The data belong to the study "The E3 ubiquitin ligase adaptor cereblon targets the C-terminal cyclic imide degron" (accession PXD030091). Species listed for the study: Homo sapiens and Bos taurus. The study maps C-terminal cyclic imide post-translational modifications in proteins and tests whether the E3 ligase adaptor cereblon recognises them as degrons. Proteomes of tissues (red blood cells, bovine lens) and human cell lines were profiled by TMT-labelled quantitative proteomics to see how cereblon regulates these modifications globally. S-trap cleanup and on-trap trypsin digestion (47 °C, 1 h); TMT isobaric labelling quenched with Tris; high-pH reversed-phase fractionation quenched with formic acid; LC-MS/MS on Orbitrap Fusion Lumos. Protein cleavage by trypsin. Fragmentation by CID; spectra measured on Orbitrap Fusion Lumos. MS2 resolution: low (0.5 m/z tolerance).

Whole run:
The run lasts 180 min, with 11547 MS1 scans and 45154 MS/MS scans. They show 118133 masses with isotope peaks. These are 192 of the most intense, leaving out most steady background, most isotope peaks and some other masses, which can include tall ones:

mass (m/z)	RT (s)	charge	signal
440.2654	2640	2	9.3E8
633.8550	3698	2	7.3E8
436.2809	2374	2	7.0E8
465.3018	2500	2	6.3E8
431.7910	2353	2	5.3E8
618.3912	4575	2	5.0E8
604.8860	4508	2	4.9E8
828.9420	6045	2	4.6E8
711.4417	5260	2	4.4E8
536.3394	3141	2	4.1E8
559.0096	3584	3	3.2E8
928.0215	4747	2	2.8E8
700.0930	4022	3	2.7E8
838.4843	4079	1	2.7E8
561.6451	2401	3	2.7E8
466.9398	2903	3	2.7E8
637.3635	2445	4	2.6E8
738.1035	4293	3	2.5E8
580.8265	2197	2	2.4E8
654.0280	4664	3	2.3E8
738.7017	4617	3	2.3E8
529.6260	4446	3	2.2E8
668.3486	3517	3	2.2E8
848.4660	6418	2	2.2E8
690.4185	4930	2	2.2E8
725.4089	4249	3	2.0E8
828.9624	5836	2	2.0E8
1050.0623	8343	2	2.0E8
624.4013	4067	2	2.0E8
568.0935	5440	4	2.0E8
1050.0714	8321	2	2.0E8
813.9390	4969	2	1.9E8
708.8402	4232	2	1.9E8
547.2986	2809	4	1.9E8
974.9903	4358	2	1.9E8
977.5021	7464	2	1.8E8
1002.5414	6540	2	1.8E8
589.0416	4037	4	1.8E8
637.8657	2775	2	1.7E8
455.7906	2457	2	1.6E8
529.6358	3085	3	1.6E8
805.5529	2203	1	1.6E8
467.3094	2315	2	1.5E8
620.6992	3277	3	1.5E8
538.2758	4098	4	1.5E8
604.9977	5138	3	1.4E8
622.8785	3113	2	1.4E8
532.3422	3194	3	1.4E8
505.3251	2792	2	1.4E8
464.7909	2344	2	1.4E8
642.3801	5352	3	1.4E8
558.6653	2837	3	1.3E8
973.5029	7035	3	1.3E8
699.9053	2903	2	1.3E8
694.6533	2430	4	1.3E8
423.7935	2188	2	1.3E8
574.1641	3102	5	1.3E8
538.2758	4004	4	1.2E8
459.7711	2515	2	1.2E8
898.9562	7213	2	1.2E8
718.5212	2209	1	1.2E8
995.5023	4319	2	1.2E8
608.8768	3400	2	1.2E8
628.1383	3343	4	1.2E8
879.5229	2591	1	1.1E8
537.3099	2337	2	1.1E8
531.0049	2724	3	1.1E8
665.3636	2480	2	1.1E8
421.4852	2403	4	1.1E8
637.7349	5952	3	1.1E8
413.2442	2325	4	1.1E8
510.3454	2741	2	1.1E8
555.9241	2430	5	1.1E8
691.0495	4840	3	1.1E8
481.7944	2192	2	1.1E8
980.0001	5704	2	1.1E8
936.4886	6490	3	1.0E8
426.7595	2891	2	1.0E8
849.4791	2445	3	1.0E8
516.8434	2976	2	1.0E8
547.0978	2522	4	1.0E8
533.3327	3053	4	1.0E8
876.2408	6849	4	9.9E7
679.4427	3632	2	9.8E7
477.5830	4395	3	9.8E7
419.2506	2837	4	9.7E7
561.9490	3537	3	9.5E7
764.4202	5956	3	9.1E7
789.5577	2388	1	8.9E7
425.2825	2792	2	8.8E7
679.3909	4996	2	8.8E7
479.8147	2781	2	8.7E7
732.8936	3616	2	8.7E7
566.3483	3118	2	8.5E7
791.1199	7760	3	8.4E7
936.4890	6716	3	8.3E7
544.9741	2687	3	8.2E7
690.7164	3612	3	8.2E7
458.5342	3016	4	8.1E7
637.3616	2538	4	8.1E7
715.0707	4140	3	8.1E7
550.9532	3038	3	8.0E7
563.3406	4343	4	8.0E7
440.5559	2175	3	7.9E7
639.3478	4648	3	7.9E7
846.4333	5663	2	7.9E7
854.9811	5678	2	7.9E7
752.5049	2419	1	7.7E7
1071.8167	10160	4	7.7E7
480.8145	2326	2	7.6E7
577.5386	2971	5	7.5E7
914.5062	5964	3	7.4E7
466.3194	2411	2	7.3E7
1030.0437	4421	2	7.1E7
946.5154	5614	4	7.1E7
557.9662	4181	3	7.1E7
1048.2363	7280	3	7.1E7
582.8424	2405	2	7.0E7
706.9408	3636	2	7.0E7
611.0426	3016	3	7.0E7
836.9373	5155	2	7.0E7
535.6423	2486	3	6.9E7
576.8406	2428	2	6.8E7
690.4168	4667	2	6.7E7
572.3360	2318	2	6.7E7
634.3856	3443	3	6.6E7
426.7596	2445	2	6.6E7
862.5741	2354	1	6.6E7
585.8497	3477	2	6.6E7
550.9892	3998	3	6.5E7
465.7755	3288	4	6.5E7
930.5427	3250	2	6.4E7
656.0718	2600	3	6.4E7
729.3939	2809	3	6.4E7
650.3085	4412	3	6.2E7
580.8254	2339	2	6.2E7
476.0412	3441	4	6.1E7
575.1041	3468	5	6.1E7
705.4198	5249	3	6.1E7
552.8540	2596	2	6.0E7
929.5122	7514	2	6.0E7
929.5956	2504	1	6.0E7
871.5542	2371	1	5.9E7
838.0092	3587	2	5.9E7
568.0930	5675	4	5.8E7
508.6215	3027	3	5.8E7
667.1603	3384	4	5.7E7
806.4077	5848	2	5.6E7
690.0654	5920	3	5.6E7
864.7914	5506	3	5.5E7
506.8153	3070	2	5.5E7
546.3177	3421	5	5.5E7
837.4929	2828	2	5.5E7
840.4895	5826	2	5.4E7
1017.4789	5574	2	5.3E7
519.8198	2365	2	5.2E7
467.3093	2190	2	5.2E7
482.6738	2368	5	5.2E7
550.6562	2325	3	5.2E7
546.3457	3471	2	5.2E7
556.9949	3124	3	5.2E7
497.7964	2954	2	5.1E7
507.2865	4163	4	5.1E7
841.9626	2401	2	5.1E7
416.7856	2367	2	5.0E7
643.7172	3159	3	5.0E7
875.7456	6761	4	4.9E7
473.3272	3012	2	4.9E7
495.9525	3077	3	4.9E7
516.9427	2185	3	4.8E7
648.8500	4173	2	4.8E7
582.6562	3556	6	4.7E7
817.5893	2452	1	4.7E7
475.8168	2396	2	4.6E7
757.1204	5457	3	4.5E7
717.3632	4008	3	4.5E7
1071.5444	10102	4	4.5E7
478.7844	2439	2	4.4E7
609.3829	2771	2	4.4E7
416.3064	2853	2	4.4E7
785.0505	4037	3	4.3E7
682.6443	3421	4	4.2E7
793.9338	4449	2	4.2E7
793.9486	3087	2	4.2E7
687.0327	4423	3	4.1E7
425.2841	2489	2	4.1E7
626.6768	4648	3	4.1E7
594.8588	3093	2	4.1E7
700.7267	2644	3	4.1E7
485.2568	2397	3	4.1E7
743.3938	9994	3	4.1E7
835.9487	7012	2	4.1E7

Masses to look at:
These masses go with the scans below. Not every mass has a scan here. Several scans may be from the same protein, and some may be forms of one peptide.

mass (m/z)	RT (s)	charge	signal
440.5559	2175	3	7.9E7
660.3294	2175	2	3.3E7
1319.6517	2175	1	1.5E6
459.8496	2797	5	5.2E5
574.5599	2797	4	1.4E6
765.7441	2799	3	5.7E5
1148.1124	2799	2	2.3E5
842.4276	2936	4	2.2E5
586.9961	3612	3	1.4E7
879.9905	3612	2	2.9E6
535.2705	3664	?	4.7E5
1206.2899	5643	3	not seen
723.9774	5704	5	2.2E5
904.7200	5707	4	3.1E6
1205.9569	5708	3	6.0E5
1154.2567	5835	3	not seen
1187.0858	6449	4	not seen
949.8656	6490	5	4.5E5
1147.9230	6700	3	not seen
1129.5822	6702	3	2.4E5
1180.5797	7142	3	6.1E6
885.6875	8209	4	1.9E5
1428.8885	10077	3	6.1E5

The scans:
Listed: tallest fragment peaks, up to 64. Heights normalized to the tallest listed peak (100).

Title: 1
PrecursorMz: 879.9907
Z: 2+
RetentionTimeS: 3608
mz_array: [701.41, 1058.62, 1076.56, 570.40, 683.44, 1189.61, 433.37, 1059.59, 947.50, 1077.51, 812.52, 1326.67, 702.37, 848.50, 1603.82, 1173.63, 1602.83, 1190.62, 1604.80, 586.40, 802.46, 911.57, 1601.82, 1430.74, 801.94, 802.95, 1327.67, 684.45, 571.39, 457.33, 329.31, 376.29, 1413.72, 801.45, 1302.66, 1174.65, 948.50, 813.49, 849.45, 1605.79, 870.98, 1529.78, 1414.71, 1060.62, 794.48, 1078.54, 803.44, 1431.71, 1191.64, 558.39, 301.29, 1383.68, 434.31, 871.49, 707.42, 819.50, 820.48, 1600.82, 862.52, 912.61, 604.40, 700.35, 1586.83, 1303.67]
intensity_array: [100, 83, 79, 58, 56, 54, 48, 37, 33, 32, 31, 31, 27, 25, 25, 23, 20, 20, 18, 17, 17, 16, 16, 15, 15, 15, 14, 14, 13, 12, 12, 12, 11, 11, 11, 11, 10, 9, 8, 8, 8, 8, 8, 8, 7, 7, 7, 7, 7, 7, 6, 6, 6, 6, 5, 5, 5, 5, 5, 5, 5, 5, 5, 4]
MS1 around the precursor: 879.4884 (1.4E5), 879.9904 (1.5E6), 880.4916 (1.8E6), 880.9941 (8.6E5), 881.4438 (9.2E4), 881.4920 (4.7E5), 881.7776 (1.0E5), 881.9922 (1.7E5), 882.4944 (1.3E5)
Proposed peptides:
  (tmt)-VQEDFVEIHGK(tmt)	0.99
Source protein: Alpha-crystallin A chain (CRYAA, P02470)
Marked peaks:
a1 301.29
b1 329.31
y1 376.29
y2 433.37
y2 iso1 434.31
b2 457.33
a3 558.39
y3 570.40
y3 iso1 571.39
b3 586.40
y4 683.44
y4 iso1 684.45
b4 701.41
b4 iso1 702.37
y5-H2O 794.48
y5 812.52
y5 iso1 813.49
b5 848.50
b5 iso1 849.45
parent-H2O^2 870.98
y6 911.57
y6 iso1 912.61
b6 947.50
b6 iso1 948.50
y7 1058.62
y7 iso1 1059.59
b7 1076.56
b7 iso1 1077.51
y8 1173.63
y8 iso1 1174.65
b8 1189.61
b8 iso1 1190.62
y9 1302.66
y9 iso1 1303.67
b9 1326.67
b9 iso1 1327.67
b10 1383.68
y10-NH3 1413.72
y10-NH3 iso1 1414.71
y10 1430.74
y10 iso1 1431.71

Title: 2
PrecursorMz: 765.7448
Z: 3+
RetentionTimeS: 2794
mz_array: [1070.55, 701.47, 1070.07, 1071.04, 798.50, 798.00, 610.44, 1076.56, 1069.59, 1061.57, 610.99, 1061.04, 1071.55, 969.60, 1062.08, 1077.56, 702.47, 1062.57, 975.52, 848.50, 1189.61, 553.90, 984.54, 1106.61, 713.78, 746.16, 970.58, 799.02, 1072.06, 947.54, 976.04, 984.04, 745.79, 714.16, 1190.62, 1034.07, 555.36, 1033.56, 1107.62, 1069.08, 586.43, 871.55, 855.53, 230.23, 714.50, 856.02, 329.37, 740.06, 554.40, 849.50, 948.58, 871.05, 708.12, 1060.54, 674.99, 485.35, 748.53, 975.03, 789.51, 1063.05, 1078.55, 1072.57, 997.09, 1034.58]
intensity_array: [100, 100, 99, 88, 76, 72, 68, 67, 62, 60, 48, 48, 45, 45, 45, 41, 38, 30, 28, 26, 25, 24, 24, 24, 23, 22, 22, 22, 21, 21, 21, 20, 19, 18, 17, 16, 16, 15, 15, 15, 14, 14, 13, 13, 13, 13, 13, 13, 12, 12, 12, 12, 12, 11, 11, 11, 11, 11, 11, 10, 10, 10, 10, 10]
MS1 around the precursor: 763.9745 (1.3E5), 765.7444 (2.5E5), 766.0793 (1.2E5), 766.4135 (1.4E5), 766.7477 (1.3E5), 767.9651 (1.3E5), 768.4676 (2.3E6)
Relative to scan 1, this peptide measures about 536.25 Da heavier. Shared peaks include scan 1's b1, b4, b5, b6, b7 and b8. Shifted by that mass: scan 1's y2 to 969.60 (y6 here), y3 to 1106.61 (y7 here).
Proposed peptides:
  (tmt)-VQEDFVEIHGK(tmt)HNER	0.99
Source protein: Alpha-crystallin A chain (CRYAA, P02470)
Marked peaks:
b1 329.37
y6^2 485.35
y7^2 553.90
y4 555.36
b3 or b8-H2O^2 586.43
y8^2 610.44
y9^2 674.99
b4 701.47
b4 iso1 702.47
y11^2 798.00
b5 848.50
b5 iso1 849.50
y12^2 855.53
b11^2 871.05
b6 947.54
b6 iso1 948.58
y6 969.60
y6 iso1 970.58
y14^2 984.04
b14^2 1061.04
b7 1076.56
b7 iso1 1077.56
y7 1106.61
y7 iso1 1107.62
b8 1189.61
b8 iso1 1190.62

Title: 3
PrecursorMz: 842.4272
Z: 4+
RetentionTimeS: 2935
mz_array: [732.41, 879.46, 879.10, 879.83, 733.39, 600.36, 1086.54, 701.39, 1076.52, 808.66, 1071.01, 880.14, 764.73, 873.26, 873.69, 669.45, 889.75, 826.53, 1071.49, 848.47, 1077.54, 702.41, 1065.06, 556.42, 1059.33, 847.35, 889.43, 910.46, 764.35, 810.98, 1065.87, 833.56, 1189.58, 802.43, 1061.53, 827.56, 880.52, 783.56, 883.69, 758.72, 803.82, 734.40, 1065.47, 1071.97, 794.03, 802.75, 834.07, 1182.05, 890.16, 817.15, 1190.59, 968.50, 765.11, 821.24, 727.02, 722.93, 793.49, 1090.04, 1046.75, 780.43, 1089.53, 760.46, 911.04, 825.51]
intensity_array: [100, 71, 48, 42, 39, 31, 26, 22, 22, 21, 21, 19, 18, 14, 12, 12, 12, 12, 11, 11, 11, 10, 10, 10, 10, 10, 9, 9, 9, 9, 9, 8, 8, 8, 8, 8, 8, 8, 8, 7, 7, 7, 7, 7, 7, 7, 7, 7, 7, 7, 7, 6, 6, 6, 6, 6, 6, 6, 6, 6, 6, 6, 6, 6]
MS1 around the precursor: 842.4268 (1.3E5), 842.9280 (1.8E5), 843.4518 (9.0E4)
Relative to scan 2, this peptide measures about 1071.47 Da heavier. The peaks in common include that scan's b4, b5, b7, b8 and b14^2. Moved by the same mass, divided by the ion's charge: scan 2's y7^2 to 1089.53 (y16^2 here).
Proposed peptides:
  (tmt)-VQEDFVEIHGK(tmt)HNERQDDHGYISR	0.90
Source protein: Alpha-crystallin A chain (CRYAA, P02470)
Marked peaks:
b4 701.39
b4 iso1 702.41
y6 732.41
y6 iso1 733.39
y17^3 764.73
y7 847.35
b5 848.47
b18^3 879.46
y20^3 889.75
b14^2 1061.53
b23^3 1065.06
b7 1076.52
b7 iso1 1077.54
y16^2 1089.53
b8 1189.58
b8 iso1 1190.59

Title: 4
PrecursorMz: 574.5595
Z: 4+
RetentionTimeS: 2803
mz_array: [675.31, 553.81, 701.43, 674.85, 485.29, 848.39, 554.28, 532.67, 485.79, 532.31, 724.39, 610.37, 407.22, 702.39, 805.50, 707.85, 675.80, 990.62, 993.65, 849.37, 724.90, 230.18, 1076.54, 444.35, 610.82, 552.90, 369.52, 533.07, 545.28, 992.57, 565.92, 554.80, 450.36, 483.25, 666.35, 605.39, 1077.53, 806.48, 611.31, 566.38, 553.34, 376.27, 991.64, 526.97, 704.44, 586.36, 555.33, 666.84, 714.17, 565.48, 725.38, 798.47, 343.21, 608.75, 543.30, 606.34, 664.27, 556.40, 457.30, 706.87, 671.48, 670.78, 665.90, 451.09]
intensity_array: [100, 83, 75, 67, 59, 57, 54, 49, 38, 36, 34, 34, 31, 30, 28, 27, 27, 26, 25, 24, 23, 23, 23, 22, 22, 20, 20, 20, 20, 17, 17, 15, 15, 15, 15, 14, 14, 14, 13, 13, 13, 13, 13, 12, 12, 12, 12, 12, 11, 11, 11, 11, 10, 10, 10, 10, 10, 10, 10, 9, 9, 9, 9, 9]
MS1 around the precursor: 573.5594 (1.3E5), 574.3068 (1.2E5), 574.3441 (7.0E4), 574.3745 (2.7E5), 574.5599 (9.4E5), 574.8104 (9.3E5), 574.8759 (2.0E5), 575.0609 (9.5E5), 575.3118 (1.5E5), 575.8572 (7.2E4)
The same neutral mass as scan 2, at another charge and at about the same time. Shared peaks include that scan's b4, b5, b7, y6^2, y7^2, y8^2 and y9^2.
Proposed peptides:
  (tmt)-VQEDFVEIHGK(tmt)HNER	0.99
Source protein: Alpha-crystallin A chain (CRYAA, P02470)
Marked peaks:
y8^3 407.22
b2 457.30
y6^2 485.29
y11^3 532.67
y7^2 553.81
b3 586.36
y8^2 610.37
y9^2 675.31
b4 701.43
b4 iso1 702.39
y10^2 724.39
b5 848.39
b5 iso1 849.37
b7 1076.54
b7 iso1 1077.53

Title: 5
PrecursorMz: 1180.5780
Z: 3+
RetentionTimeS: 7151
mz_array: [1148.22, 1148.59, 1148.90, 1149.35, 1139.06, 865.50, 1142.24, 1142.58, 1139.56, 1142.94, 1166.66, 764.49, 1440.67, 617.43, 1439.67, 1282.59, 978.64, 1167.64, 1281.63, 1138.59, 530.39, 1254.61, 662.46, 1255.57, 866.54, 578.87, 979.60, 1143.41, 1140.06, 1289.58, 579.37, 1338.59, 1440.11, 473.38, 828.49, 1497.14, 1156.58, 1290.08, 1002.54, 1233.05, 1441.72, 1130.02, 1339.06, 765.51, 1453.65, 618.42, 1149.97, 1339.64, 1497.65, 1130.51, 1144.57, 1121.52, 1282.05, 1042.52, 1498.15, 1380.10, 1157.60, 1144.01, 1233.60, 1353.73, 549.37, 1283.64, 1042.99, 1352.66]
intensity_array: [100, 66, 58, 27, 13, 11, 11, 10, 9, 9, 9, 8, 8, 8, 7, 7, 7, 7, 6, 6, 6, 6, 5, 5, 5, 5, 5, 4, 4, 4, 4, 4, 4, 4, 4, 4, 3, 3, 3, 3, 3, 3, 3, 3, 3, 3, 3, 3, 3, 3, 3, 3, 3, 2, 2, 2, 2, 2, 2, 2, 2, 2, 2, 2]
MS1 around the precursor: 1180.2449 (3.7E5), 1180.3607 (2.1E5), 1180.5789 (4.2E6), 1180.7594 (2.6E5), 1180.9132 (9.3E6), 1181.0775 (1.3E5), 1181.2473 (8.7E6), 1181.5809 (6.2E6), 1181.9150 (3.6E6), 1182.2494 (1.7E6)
Proposed peptides:
  (tmt)-YRLPS(ph)NVDQSALSC(cam)SLSADGMLTFSGPK(tmt)	0.60
  (tmt)-YRLPSNVDQSALSC(cam)S(ph)LSADGMLTFSGPK(tmt)	0.10
  (tmt)-YRLPSNVDQSALS(ph)C(cam)SLSADGMLTFSGPK(tmt)	0.10
  (tmt)-YRLPSNVDQS(ph)ALSC(cam)SLSADGMLTFSGPK(tmt)	0.05
Localization is not certain.
Source protein: Alpha-crystallin A chain (CRYAA, P02470)
Marked peaks for the leading candidate:
y2 473.38
y3 530.39
b2 549.37
b8-H3PO4^2 578.87
y4 617.43
y4 iso1 618.42
b3 662.46
y5 764.49
y5 iso1 765.51
b5-H3PO4 828.49
y6 865.50
y6 iso1 866.54
y7 978.64
y7 iso1 979.60
b18^2 1130.02
b19-H3PO4^2 1139.06
b7 1139.56
parent-H3PO4^3 1148.22
b8-H3PO4 1156.58
b8-H3PO4 iso1 1157.60
y9 1166.66
y9 iso1 1167.64
b8 1254.61
b8 iso1 1255.57
y11 1352.66
y11 iso1 1353.73

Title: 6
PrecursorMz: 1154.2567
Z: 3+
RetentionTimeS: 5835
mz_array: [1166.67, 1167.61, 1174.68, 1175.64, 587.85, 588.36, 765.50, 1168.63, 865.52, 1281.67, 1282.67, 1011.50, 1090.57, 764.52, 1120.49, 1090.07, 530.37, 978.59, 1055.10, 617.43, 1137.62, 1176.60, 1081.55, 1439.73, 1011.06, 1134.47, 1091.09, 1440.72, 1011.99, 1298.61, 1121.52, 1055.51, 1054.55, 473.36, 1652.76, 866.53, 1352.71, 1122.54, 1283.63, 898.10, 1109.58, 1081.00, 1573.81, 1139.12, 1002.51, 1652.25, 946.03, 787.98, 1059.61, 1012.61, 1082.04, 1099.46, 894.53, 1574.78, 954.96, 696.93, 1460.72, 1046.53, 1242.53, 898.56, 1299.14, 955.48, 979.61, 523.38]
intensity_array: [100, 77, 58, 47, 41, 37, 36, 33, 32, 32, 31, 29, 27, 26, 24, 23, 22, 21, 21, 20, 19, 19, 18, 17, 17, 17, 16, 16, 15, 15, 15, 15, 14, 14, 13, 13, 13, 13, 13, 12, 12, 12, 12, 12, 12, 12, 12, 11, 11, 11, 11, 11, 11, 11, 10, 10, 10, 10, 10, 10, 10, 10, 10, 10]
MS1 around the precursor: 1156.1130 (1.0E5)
Proposed peptides:
  (tmt)-YRLPSNVDQ(deam)SALSC(cam)SLSADGMLTFSGPK(tmt)	0.55
  (tmt)-YRLPSN(deam)VDQSALSC(cam)SLSADGMLTFSGPK(tmt)	0.25
  none of these	0.20
Localization is not certain.
Source protein: Alpha-crystallin A chain (CRYAA, P02470), if the peptide is right
Marked peaks for the leading candidate:
y2 473.36
y3 530.37
b8^2 587.85
y4 617.43
y5 764.52
b12^2 787.98
y6 865.52
y6 iso1 866.53
b15-H2O^2 946.03
b15^2 954.96
y7 978.59
y7 iso1 979.61
b16-H2O^2 1002.51
b16^2 1011.50
b17^2 1055.10
b7 1059.61
b18-H2O^2 1081.55
b18^2 1090.57
y8 1109.58
b19-H2O^2 1139.12
y9 1166.67
y9 iso1 1167.61
b8 1174.68
b8 iso1 1175.64
y10 1281.67
y10 iso1 1282.67
b22^2 1298.61
y11 1352.71
y12 1439.73
y12 iso1 1440.72

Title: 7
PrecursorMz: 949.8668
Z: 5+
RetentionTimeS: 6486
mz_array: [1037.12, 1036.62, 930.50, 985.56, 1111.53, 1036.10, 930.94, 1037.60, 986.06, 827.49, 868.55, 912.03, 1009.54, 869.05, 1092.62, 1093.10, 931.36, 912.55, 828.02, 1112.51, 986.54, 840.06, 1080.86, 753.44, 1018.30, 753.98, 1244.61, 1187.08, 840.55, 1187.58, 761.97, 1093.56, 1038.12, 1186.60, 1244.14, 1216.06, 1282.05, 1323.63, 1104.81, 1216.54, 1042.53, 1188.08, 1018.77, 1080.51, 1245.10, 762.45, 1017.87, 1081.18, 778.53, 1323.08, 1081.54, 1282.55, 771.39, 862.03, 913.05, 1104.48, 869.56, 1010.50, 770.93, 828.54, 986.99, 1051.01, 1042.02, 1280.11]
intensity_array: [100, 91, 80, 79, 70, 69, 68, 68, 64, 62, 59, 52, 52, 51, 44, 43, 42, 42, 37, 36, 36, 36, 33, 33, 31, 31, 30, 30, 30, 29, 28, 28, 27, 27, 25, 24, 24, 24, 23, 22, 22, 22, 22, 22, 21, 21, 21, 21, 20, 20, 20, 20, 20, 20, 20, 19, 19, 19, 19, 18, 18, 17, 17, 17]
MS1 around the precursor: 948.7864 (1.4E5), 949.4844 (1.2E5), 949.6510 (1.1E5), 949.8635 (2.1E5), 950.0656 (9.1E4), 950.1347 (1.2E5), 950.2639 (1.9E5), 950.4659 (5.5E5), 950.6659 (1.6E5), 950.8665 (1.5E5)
Proposed peptides:
  (tmt)-Y(ph)RLPSNVDQSALSC(cam)SLSADGMLTFSGPK(tmt)IPSGVDAGHSER	0.80
  none of these	0.20
Source protein: Alpha-crystallin A chain (CRYAA, P02470), if the peptide is right
Marked peaks:
b11^2 770.93
y7 771.39
b12^2 827.49
b16^2 1051.01
y11 1111.53
y11 iso1 1112.51
y21^2 1186.60
b19^2 1187.58
b20^2 1216.06
y22^2 1244.14
y24^2 1323.08

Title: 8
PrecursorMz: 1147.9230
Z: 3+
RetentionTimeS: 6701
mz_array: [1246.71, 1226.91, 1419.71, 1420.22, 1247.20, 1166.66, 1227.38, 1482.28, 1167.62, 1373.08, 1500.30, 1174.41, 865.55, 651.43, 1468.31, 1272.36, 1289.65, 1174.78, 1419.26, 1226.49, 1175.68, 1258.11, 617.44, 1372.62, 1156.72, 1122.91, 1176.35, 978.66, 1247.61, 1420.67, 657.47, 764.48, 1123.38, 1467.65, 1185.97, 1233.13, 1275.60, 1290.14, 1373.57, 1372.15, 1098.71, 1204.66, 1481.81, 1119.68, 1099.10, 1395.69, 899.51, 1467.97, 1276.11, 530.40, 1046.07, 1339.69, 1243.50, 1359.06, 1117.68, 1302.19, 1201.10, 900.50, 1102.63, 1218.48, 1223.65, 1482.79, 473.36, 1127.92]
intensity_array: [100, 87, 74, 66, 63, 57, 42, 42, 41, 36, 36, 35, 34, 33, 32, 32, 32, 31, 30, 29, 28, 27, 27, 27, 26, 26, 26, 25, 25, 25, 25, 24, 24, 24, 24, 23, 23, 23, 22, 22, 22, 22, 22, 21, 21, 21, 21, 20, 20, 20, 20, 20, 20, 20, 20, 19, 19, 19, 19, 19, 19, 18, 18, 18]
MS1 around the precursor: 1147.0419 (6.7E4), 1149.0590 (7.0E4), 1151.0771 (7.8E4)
Proposed peptides:
  (tmt)-YRLPS(-h2o)NVDQSALSC(cam)SLSADGMLTFSGPK(tmt)	0.05
  (tmt)-YRLPSNVDQSALSC(cam)SLSAD(-h2o)GMLTFSGPK(tmt)	0.05
  (tmt)-YRLPSNVDQSALS(-h2o)C(cam)SLSADGMLTFSGPK(tmt)	0.05
  (tmt)-YRLPSNVD(-h2o)QSALSC(cam)SLSADGMLTFSGPK(tmt)	0.05
  none of these	0.80
Localization is not certain.
Source protein: Alpha-crystallin A chain (CRYAA, P02470), if the peptide is right
Marked peaks for the leading candidate:
y2 473.36
y3 530.40
y4 617.44
y5 764.48
y6 865.55
y7 978.66
b8 1156.72
y9 1166.66
y9 iso1 1167.62
y21^2 1201.10
b21-H2O^2 1223.65
b23^2 1339.69

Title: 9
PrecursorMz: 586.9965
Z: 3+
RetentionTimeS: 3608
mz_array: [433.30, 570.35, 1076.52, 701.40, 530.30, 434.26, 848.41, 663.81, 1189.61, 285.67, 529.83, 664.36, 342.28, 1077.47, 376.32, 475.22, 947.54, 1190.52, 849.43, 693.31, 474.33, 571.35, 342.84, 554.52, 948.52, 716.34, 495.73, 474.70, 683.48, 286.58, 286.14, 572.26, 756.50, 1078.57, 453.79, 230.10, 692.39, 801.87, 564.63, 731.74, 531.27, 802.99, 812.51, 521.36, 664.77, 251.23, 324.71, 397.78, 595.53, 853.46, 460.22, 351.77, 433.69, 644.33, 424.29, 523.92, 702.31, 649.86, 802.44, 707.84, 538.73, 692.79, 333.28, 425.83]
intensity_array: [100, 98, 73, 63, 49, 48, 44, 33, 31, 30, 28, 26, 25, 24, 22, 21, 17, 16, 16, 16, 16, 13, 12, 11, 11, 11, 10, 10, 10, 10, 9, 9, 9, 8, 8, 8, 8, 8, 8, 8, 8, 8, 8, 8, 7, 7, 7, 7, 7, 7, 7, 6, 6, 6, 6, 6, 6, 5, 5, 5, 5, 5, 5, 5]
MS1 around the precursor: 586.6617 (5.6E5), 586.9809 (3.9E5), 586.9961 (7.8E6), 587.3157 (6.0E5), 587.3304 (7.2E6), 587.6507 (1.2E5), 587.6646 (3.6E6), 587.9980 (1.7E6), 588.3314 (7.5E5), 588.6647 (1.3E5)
Same neutral mass as scan 1, in a different charge state and at about the same time. Shared peaks include scan 1's b6, b7, b8, y1, y2, y3, y4 and y5.
Proposed peptides:
  (tmt)-VQEDFVEIHGK(tmt)	0.99
Source protein: Alpha-crystallin A chain (CRYAA, P02470)
Marked peaks:
y3^2 285.67
y4^2 342.28
y1 376.32
y5-H2O^2 397.78
y2 433.30
b6^2 474.33
y7^2 530.30
b7^2 538.73
y3 570.35
y3 iso1 571.35
b8^2 595.53
b9^2 663.81
y4 683.48
b10^2 692.39
b4 701.40
b4 iso1 702.31
y10^2 716.34
y5 812.51
b5 848.41
b5 iso1 849.43
b6 947.54
b6 iso1 948.52
b7 1076.52
b7 iso1 1077.47
b8 1189.61
b8 iso1 1190.52

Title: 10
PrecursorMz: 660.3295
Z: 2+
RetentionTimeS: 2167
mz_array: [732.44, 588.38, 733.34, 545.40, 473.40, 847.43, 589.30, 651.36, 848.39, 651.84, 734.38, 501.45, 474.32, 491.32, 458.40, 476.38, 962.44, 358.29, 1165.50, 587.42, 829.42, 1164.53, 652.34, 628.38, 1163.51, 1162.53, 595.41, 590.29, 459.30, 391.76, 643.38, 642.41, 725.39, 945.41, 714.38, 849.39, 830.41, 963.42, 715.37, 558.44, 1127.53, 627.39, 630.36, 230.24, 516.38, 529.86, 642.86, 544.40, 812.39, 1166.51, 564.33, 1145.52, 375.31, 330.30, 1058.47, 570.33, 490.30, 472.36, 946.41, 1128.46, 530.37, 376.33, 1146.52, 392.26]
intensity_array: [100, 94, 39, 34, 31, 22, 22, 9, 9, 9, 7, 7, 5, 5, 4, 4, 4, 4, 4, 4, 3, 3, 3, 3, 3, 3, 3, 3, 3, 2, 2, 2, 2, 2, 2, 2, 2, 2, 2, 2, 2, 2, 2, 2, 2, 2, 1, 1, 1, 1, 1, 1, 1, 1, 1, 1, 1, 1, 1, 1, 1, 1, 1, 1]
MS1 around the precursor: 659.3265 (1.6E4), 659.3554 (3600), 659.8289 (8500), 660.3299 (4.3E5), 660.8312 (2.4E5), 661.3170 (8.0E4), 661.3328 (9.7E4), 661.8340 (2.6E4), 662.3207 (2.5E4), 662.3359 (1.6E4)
Proposed peptides:
  (tmt)-QDDHGYISR	0.99
Source protein: Alpha-crystallin A chain (CRYAA, P02470)
Marked peaks:
y3 375.31
b5^2 391.76
b2 473.40
b2 iso1 474.32
b3 588.38
b3 iso1 589.30
y5 595.41
parent-H2O^2 651.36
b4 725.39
y6 732.44
y6 iso1 733.34
y7-H2O 829.42
y7 847.43
y7 iso1 848.39
y8 962.44
y8 iso1 963.42

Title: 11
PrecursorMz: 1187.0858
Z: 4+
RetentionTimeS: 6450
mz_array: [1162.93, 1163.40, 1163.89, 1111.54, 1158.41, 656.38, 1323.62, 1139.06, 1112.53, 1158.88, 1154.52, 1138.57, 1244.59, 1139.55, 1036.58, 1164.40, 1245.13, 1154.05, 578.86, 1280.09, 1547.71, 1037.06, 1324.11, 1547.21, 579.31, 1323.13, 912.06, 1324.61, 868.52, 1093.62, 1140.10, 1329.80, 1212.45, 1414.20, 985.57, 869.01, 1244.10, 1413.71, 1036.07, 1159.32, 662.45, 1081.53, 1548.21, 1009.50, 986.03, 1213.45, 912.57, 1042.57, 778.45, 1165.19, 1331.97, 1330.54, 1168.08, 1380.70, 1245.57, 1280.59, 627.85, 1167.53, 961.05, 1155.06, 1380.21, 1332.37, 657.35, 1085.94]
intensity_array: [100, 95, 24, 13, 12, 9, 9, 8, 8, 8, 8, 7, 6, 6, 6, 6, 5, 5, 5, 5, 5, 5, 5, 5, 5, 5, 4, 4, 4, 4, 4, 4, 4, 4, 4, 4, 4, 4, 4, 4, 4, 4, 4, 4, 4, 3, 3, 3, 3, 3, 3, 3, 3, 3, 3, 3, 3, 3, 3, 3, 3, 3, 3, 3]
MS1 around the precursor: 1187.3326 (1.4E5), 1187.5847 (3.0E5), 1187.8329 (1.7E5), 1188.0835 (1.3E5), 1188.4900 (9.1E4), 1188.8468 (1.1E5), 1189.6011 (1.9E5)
Proposed peptides:
  (tmt)-YRLPS(ph)NVDQSALSC(cam)SLSADGMLTFSGPK(tmt)IPSGVDAGHSER	0.55
  (tmt)-Y(ph)RLPSNVDQSALSC(cam)SLSADGMLTFSGPK(tmt)IPSGVDAGHSER	0.10
  (tmt)-YRLPSNVDQS(ph)ALSC(cam)SLSADGMLTFSGPK(tmt)IPSGVDAGHSER	0.05
  none of these	0.30
Localization is not certain.
Source protein: Alpha-crystallin A chain (CRYAA, P02470), if the peptide is right
Marked peaks for the leading candidate:
b8-H3PO4^2 578.86
y6 656.38
y6 iso1 657.35
b3 662.45
b12-H3PO4^2 778.45
y11 1111.54
y11 iso1 1112.53
b19-H3PO4^2 1139.06
y20^2 1158.41
parent-H3PO4^4 1162.93
y22^2 1244.10
y24^2 1323.62

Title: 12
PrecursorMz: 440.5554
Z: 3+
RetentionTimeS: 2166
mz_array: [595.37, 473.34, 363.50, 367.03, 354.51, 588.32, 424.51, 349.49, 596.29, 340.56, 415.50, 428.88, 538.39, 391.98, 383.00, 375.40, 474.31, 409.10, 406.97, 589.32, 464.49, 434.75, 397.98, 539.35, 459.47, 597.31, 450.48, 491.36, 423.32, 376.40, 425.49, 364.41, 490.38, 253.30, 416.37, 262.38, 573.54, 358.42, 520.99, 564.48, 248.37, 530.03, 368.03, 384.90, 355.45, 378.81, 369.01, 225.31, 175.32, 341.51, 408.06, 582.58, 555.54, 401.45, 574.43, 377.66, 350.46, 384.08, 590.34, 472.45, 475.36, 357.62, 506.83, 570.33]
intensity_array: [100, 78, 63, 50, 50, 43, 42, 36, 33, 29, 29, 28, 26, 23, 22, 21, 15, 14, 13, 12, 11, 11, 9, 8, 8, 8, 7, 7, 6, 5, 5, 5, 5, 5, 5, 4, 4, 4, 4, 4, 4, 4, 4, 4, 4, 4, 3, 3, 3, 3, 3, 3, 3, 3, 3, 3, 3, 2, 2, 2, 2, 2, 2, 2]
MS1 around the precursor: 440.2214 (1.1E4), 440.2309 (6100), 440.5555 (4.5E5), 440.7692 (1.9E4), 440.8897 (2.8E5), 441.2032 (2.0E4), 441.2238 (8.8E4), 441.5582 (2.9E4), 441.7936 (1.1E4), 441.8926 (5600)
Same neutral mass as scan 10, in a different charge state and at about the same time. The peaks in common include that scan's b3, b5^2, y3 and y5.
Proposed peptides:
  (tmt)-QDDHGYISR	0.99
Source protein: Alpha-crystallin A chain (CRYAA, P02470)
Marked peaks:
b4^2 363.50
y6^2 367.03
y3 375.40
y3 iso1 376.40
b5^2 391.98
y7^2 424.51
parent-H2O^3 434.75
b6-H2O^2 464.49
b2 or b6^2 473.34
y4 538.39
y4 iso1 539.35
b3 588.32
b3 iso1 589.32
y5 595.37
y5 iso1 596.29

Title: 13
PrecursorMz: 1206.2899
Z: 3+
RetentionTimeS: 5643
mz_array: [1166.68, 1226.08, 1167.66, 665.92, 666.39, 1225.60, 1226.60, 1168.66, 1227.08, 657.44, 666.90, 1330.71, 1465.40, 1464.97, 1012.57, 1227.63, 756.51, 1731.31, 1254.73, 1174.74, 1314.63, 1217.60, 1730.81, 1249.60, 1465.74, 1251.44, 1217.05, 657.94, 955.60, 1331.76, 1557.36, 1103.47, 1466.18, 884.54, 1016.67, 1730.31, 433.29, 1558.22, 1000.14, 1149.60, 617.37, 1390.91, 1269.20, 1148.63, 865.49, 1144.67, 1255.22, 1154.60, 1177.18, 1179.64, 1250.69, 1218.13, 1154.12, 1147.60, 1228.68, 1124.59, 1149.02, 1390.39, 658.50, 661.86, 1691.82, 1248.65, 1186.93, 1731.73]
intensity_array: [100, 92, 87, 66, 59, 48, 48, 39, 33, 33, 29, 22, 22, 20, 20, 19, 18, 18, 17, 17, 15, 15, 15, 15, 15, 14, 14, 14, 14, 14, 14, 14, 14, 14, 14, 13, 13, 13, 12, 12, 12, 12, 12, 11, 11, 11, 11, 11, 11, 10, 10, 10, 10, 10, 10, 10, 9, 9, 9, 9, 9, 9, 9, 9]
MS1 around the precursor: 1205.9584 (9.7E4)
Proposed peptides:
  (tmt)-RYRLPSN(deam)VDQSALSC(cam)SLSADGMLTFSGPK(tmt)	0.55
  (tmt)-RYRLPSNVDQSALSC(cam)SLSADGMLTFSGPK(tmt) with an M+1 precursor	0.20
  (tmt)-RYRLPSNVDQ(deam)SALSC(cam)SLSADGMLTFSGPK(tmt)	0.05
  none of these	0.20
Either deamidation, or the instrument picked a heavier isotope.
Source protein: Alpha-crystallin A chain (CRYAA, P02470), if the peptide is right
Marked peaks for the leading candidate:
y6^2 433.29
y4 617.37
b9^2 666.39
y6 865.49
y9-H2O 1148.63
y9-NH3 1149.60
y9 1166.68
y9 iso1 1167.66
b20^2 1226.08
b21^2 1254.73
b13 1730.81

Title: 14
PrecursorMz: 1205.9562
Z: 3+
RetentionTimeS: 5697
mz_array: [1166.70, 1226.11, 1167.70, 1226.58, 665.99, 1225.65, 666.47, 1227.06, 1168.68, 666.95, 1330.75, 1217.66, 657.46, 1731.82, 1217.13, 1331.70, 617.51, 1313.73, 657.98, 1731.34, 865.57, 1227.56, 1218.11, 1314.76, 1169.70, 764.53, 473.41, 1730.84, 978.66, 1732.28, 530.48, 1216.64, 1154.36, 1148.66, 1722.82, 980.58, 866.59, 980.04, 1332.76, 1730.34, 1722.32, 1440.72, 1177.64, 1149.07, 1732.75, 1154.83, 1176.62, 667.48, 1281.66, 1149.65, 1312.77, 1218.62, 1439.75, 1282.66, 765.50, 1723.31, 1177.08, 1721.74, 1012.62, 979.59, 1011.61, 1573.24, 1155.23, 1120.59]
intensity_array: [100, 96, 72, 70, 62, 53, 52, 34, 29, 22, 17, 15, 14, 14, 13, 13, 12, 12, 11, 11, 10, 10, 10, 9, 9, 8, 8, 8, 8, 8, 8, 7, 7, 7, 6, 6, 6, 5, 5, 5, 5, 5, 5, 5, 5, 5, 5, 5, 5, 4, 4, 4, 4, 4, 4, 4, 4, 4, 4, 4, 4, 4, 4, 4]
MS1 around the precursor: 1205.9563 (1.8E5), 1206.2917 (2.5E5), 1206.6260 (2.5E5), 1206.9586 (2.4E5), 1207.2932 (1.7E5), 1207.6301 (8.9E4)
Proposed peptides:
  (tmt)-RYRLPSNVDQSALSC(cam)SLSADGMLTFSGPK(tmt)	0.90
Source protein: Alpha-crystallin A chain (CRYAA, P02470)
Marked peaks:
y2 473.41
y3 530.48
y4 617.51
b9^2 665.99
y5 764.53
y5 iso1 765.50
y6 865.57
y6 iso1 866.59
y7 978.66
y7 iso1 979.59
b15-H2O^2 980.04
y9-H2O 1148.66
y9 1166.70
y9 iso1 1167.70
b20-H2O^2 1216.64
b20^2 1226.11
y10 1281.66
y10 iso1 1282.66
b9-H2O 1312.77
b9-NH3 1313.73
b9-NH3 iso1 1314.76
b9 1330.75
b9 iso1 1331.70
y12 1439.75

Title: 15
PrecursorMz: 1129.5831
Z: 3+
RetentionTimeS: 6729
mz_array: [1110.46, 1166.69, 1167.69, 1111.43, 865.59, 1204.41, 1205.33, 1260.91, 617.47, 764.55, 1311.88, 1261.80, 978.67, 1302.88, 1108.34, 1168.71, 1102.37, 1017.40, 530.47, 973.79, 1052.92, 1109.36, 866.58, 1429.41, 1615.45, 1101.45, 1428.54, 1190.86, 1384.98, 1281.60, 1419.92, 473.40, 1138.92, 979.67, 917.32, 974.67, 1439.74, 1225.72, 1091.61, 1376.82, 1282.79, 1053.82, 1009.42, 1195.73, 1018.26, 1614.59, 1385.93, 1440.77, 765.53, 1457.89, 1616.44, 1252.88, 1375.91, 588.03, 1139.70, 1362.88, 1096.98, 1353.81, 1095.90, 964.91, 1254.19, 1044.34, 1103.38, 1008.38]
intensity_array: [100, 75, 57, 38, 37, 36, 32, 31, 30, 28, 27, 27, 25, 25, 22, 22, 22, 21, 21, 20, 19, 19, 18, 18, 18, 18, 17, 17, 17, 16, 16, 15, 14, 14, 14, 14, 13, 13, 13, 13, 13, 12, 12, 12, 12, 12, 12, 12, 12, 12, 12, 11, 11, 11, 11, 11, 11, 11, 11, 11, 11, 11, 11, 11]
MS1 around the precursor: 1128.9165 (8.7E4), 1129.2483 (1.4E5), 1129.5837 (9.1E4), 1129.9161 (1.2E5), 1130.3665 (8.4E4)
Against scan 14, the neutral mass is about 229.12 Da lighter. Recurring here: that scan's y3, y4, y5, y6, y7, y9, y10 and y12.
Proposed peptides:
  RYRLPSNVDQSALSC(cam)SLSADGMLTFSGPK(tmt)	0.90
Source protein: Alpha-crystallin A chain (CRYAA, P02470)
Marked peaks:
y2 473.40
y3 530.47
y4 617.47
y5 764.55
y5 iso1 765.53
y6 865.59
y6 iso1 866.58
y7 978.67
y7 iso1 979.67
y9 1166.69
y9 iso1 1167.69
b23-H2O^2 1252.88
y10 1281.60
y10 iso1 1282.79
b25-H2O^2 1376.82
b26^2 1429.41
y12 1439.74
y12 iso1 1440.77
b27^2 1457.89

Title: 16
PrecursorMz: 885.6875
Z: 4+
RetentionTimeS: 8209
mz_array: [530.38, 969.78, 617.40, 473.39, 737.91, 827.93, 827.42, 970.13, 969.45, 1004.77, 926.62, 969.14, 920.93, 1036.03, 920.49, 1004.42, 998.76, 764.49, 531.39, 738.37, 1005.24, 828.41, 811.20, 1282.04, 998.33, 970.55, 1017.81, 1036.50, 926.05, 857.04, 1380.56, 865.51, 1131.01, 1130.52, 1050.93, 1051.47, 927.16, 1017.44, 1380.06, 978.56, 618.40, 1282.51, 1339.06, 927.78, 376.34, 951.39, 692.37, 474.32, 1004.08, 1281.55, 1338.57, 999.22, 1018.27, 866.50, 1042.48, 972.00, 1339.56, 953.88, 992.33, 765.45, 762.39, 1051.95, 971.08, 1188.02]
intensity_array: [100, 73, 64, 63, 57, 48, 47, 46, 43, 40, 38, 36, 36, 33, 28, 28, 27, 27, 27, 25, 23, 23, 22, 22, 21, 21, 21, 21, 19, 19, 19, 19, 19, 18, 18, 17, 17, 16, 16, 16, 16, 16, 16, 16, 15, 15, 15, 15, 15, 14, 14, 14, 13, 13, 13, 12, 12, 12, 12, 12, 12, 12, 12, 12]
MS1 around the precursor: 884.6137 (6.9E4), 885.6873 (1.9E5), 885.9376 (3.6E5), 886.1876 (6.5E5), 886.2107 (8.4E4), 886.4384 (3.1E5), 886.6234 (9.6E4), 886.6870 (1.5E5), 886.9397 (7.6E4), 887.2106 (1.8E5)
Proposed peptides:
  (tmt)-Y(ph)RLPSNVDQSALSC(cam)SLSADGMLTFSGPK(tmt)	0.45
  (tmt)-YRLPSNVDQS(ph)ALSC(cam)SLSADGMLTFSGPK(tmt)	0.25
  (tmt)-YRLPSNVDQSALSC(cam)S(ph)LSADGMLTFSGPK(tmt)	0.05
  (tmt)-YRLPSNVDQSALS(ph)C(cam)SLSADGMLTFSGPK(tmt)	0.05
  none of these	0.20
Localization is not certain.
Source protein: Alpha-crystallin A chain (CRYAA, P02470), if the peptide is right
Marked peaks for the leading candidate:
y1 376.34
y2 473.39
y2 iso1 474.32
y3 530.38
y3 iso1 531.39
y4 617.40
y4 iso1 618.40
y5 764.49
y5 iso1 765.45
b12^2 827.42
y6 865.51
y6 iso1 866.50
b5 926.62
y7 978.56
y18^2 1036.03
b16^2 1050.93

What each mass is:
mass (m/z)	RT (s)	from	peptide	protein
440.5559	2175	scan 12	(tmt)-QDDHGYISR	CRYAA
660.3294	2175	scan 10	(tmt)-QDDHGYISR	CRYAA
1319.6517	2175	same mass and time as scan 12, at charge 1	(tmt)-QDDHGYISR	CRYAA
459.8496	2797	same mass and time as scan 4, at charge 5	(tmt)-VQEDFVEIHGK(tmt)HNER	CRYAA
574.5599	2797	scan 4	(tmt)-VQEDFVEIHGK(tmt)HNER	CRYAA
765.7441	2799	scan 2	(tmt)-VQEDFVEIHGK(tmt)HNER	CRYAA
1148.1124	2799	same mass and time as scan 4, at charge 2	(tmt)-VQEDFVEIHGK(tmt)HNER	CRYAA
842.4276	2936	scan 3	(tmt)-VQEDFVEIHGK(tmt)HNERQDDHGYISR	CRYAA
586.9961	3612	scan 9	(tmt)-VQEDFVEIHGK(tmt)	CRYAA
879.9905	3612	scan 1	(tmt)-VQEDFVEIHGK(tmt)	CRYAA
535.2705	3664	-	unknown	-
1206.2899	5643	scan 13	(tmt)-RYRLPSN(deam)VDQSALSC(cam)SLSADGMLTFSGPK(tmt) (uncertain)	CRYAA, if the peptide is right
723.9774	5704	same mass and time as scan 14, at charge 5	(tmt)-RYRLPSNVDQSALSC(cam)SLSADGMLTFSGPK(tmt)	CRYAA
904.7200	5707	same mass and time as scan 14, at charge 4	(tmt)-RYRLPSNVDQSALSC(cam)SLSADGMLTFSGPK(tmt)	CRYAA
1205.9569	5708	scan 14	(tmt)-RYRLPSNVDQSALSC(cam)SLSADGMLTFSGPK(tmt)	CRYAA
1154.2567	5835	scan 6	(tmt)-YRLPSNVDQ(deam)SALSC(cam)SLSADGMLTFSGPK(tmt) (uncertain)	CRYAA, if the peptide is right
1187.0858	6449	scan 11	(tmt)-YRLPS(ph)NVDQSALSC(cam)SLSADGMLTFSGPK(tmt)IPSGVDAGHSER (uncertain)	CRYAA, if the peptide is right
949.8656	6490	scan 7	(tmt)-Y(ph)RLPSNVDQSALSC(cam)SLSADGMLTFSGPK(tmt)IPSGVDAGHSER (uncertain)	CRYAA, if the peptide is right
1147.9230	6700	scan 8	(tmt)-YRLPS(-h2o)NVDQSALSC(cam)SLSADGMLTFSGPK(tmt) (only a guess)	CRYAA, if the peptide is right
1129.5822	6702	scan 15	RYRLPSNVDQSALSC(cam)SLSADGMLTFSGPK(tmt)	CRYAA
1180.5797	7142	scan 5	(tmt)-YRLPS(ph)NVDQSALSC(cam)SLSADGMLTFSGPK(tmt) (site uncertain)	CRYAA
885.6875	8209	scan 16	(tmt)-Y(ph)RLPSNVDQSALSC(cam)SLSADGMLTFSGPK(tmt) (only a guess)	CRYAA, if the peptide is right
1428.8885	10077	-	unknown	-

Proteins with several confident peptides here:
- Scans 1, 2, 3, 4, 5, 9, 10, 12, 14 and 15: 6 peptides of Alpha-crystallin A chain (CRYAA, P02470). These scans cover residues 89-112 and 117-145 of its 173 residues. Scans 6, 7, 8, 11, 13 and 16 may belong here too.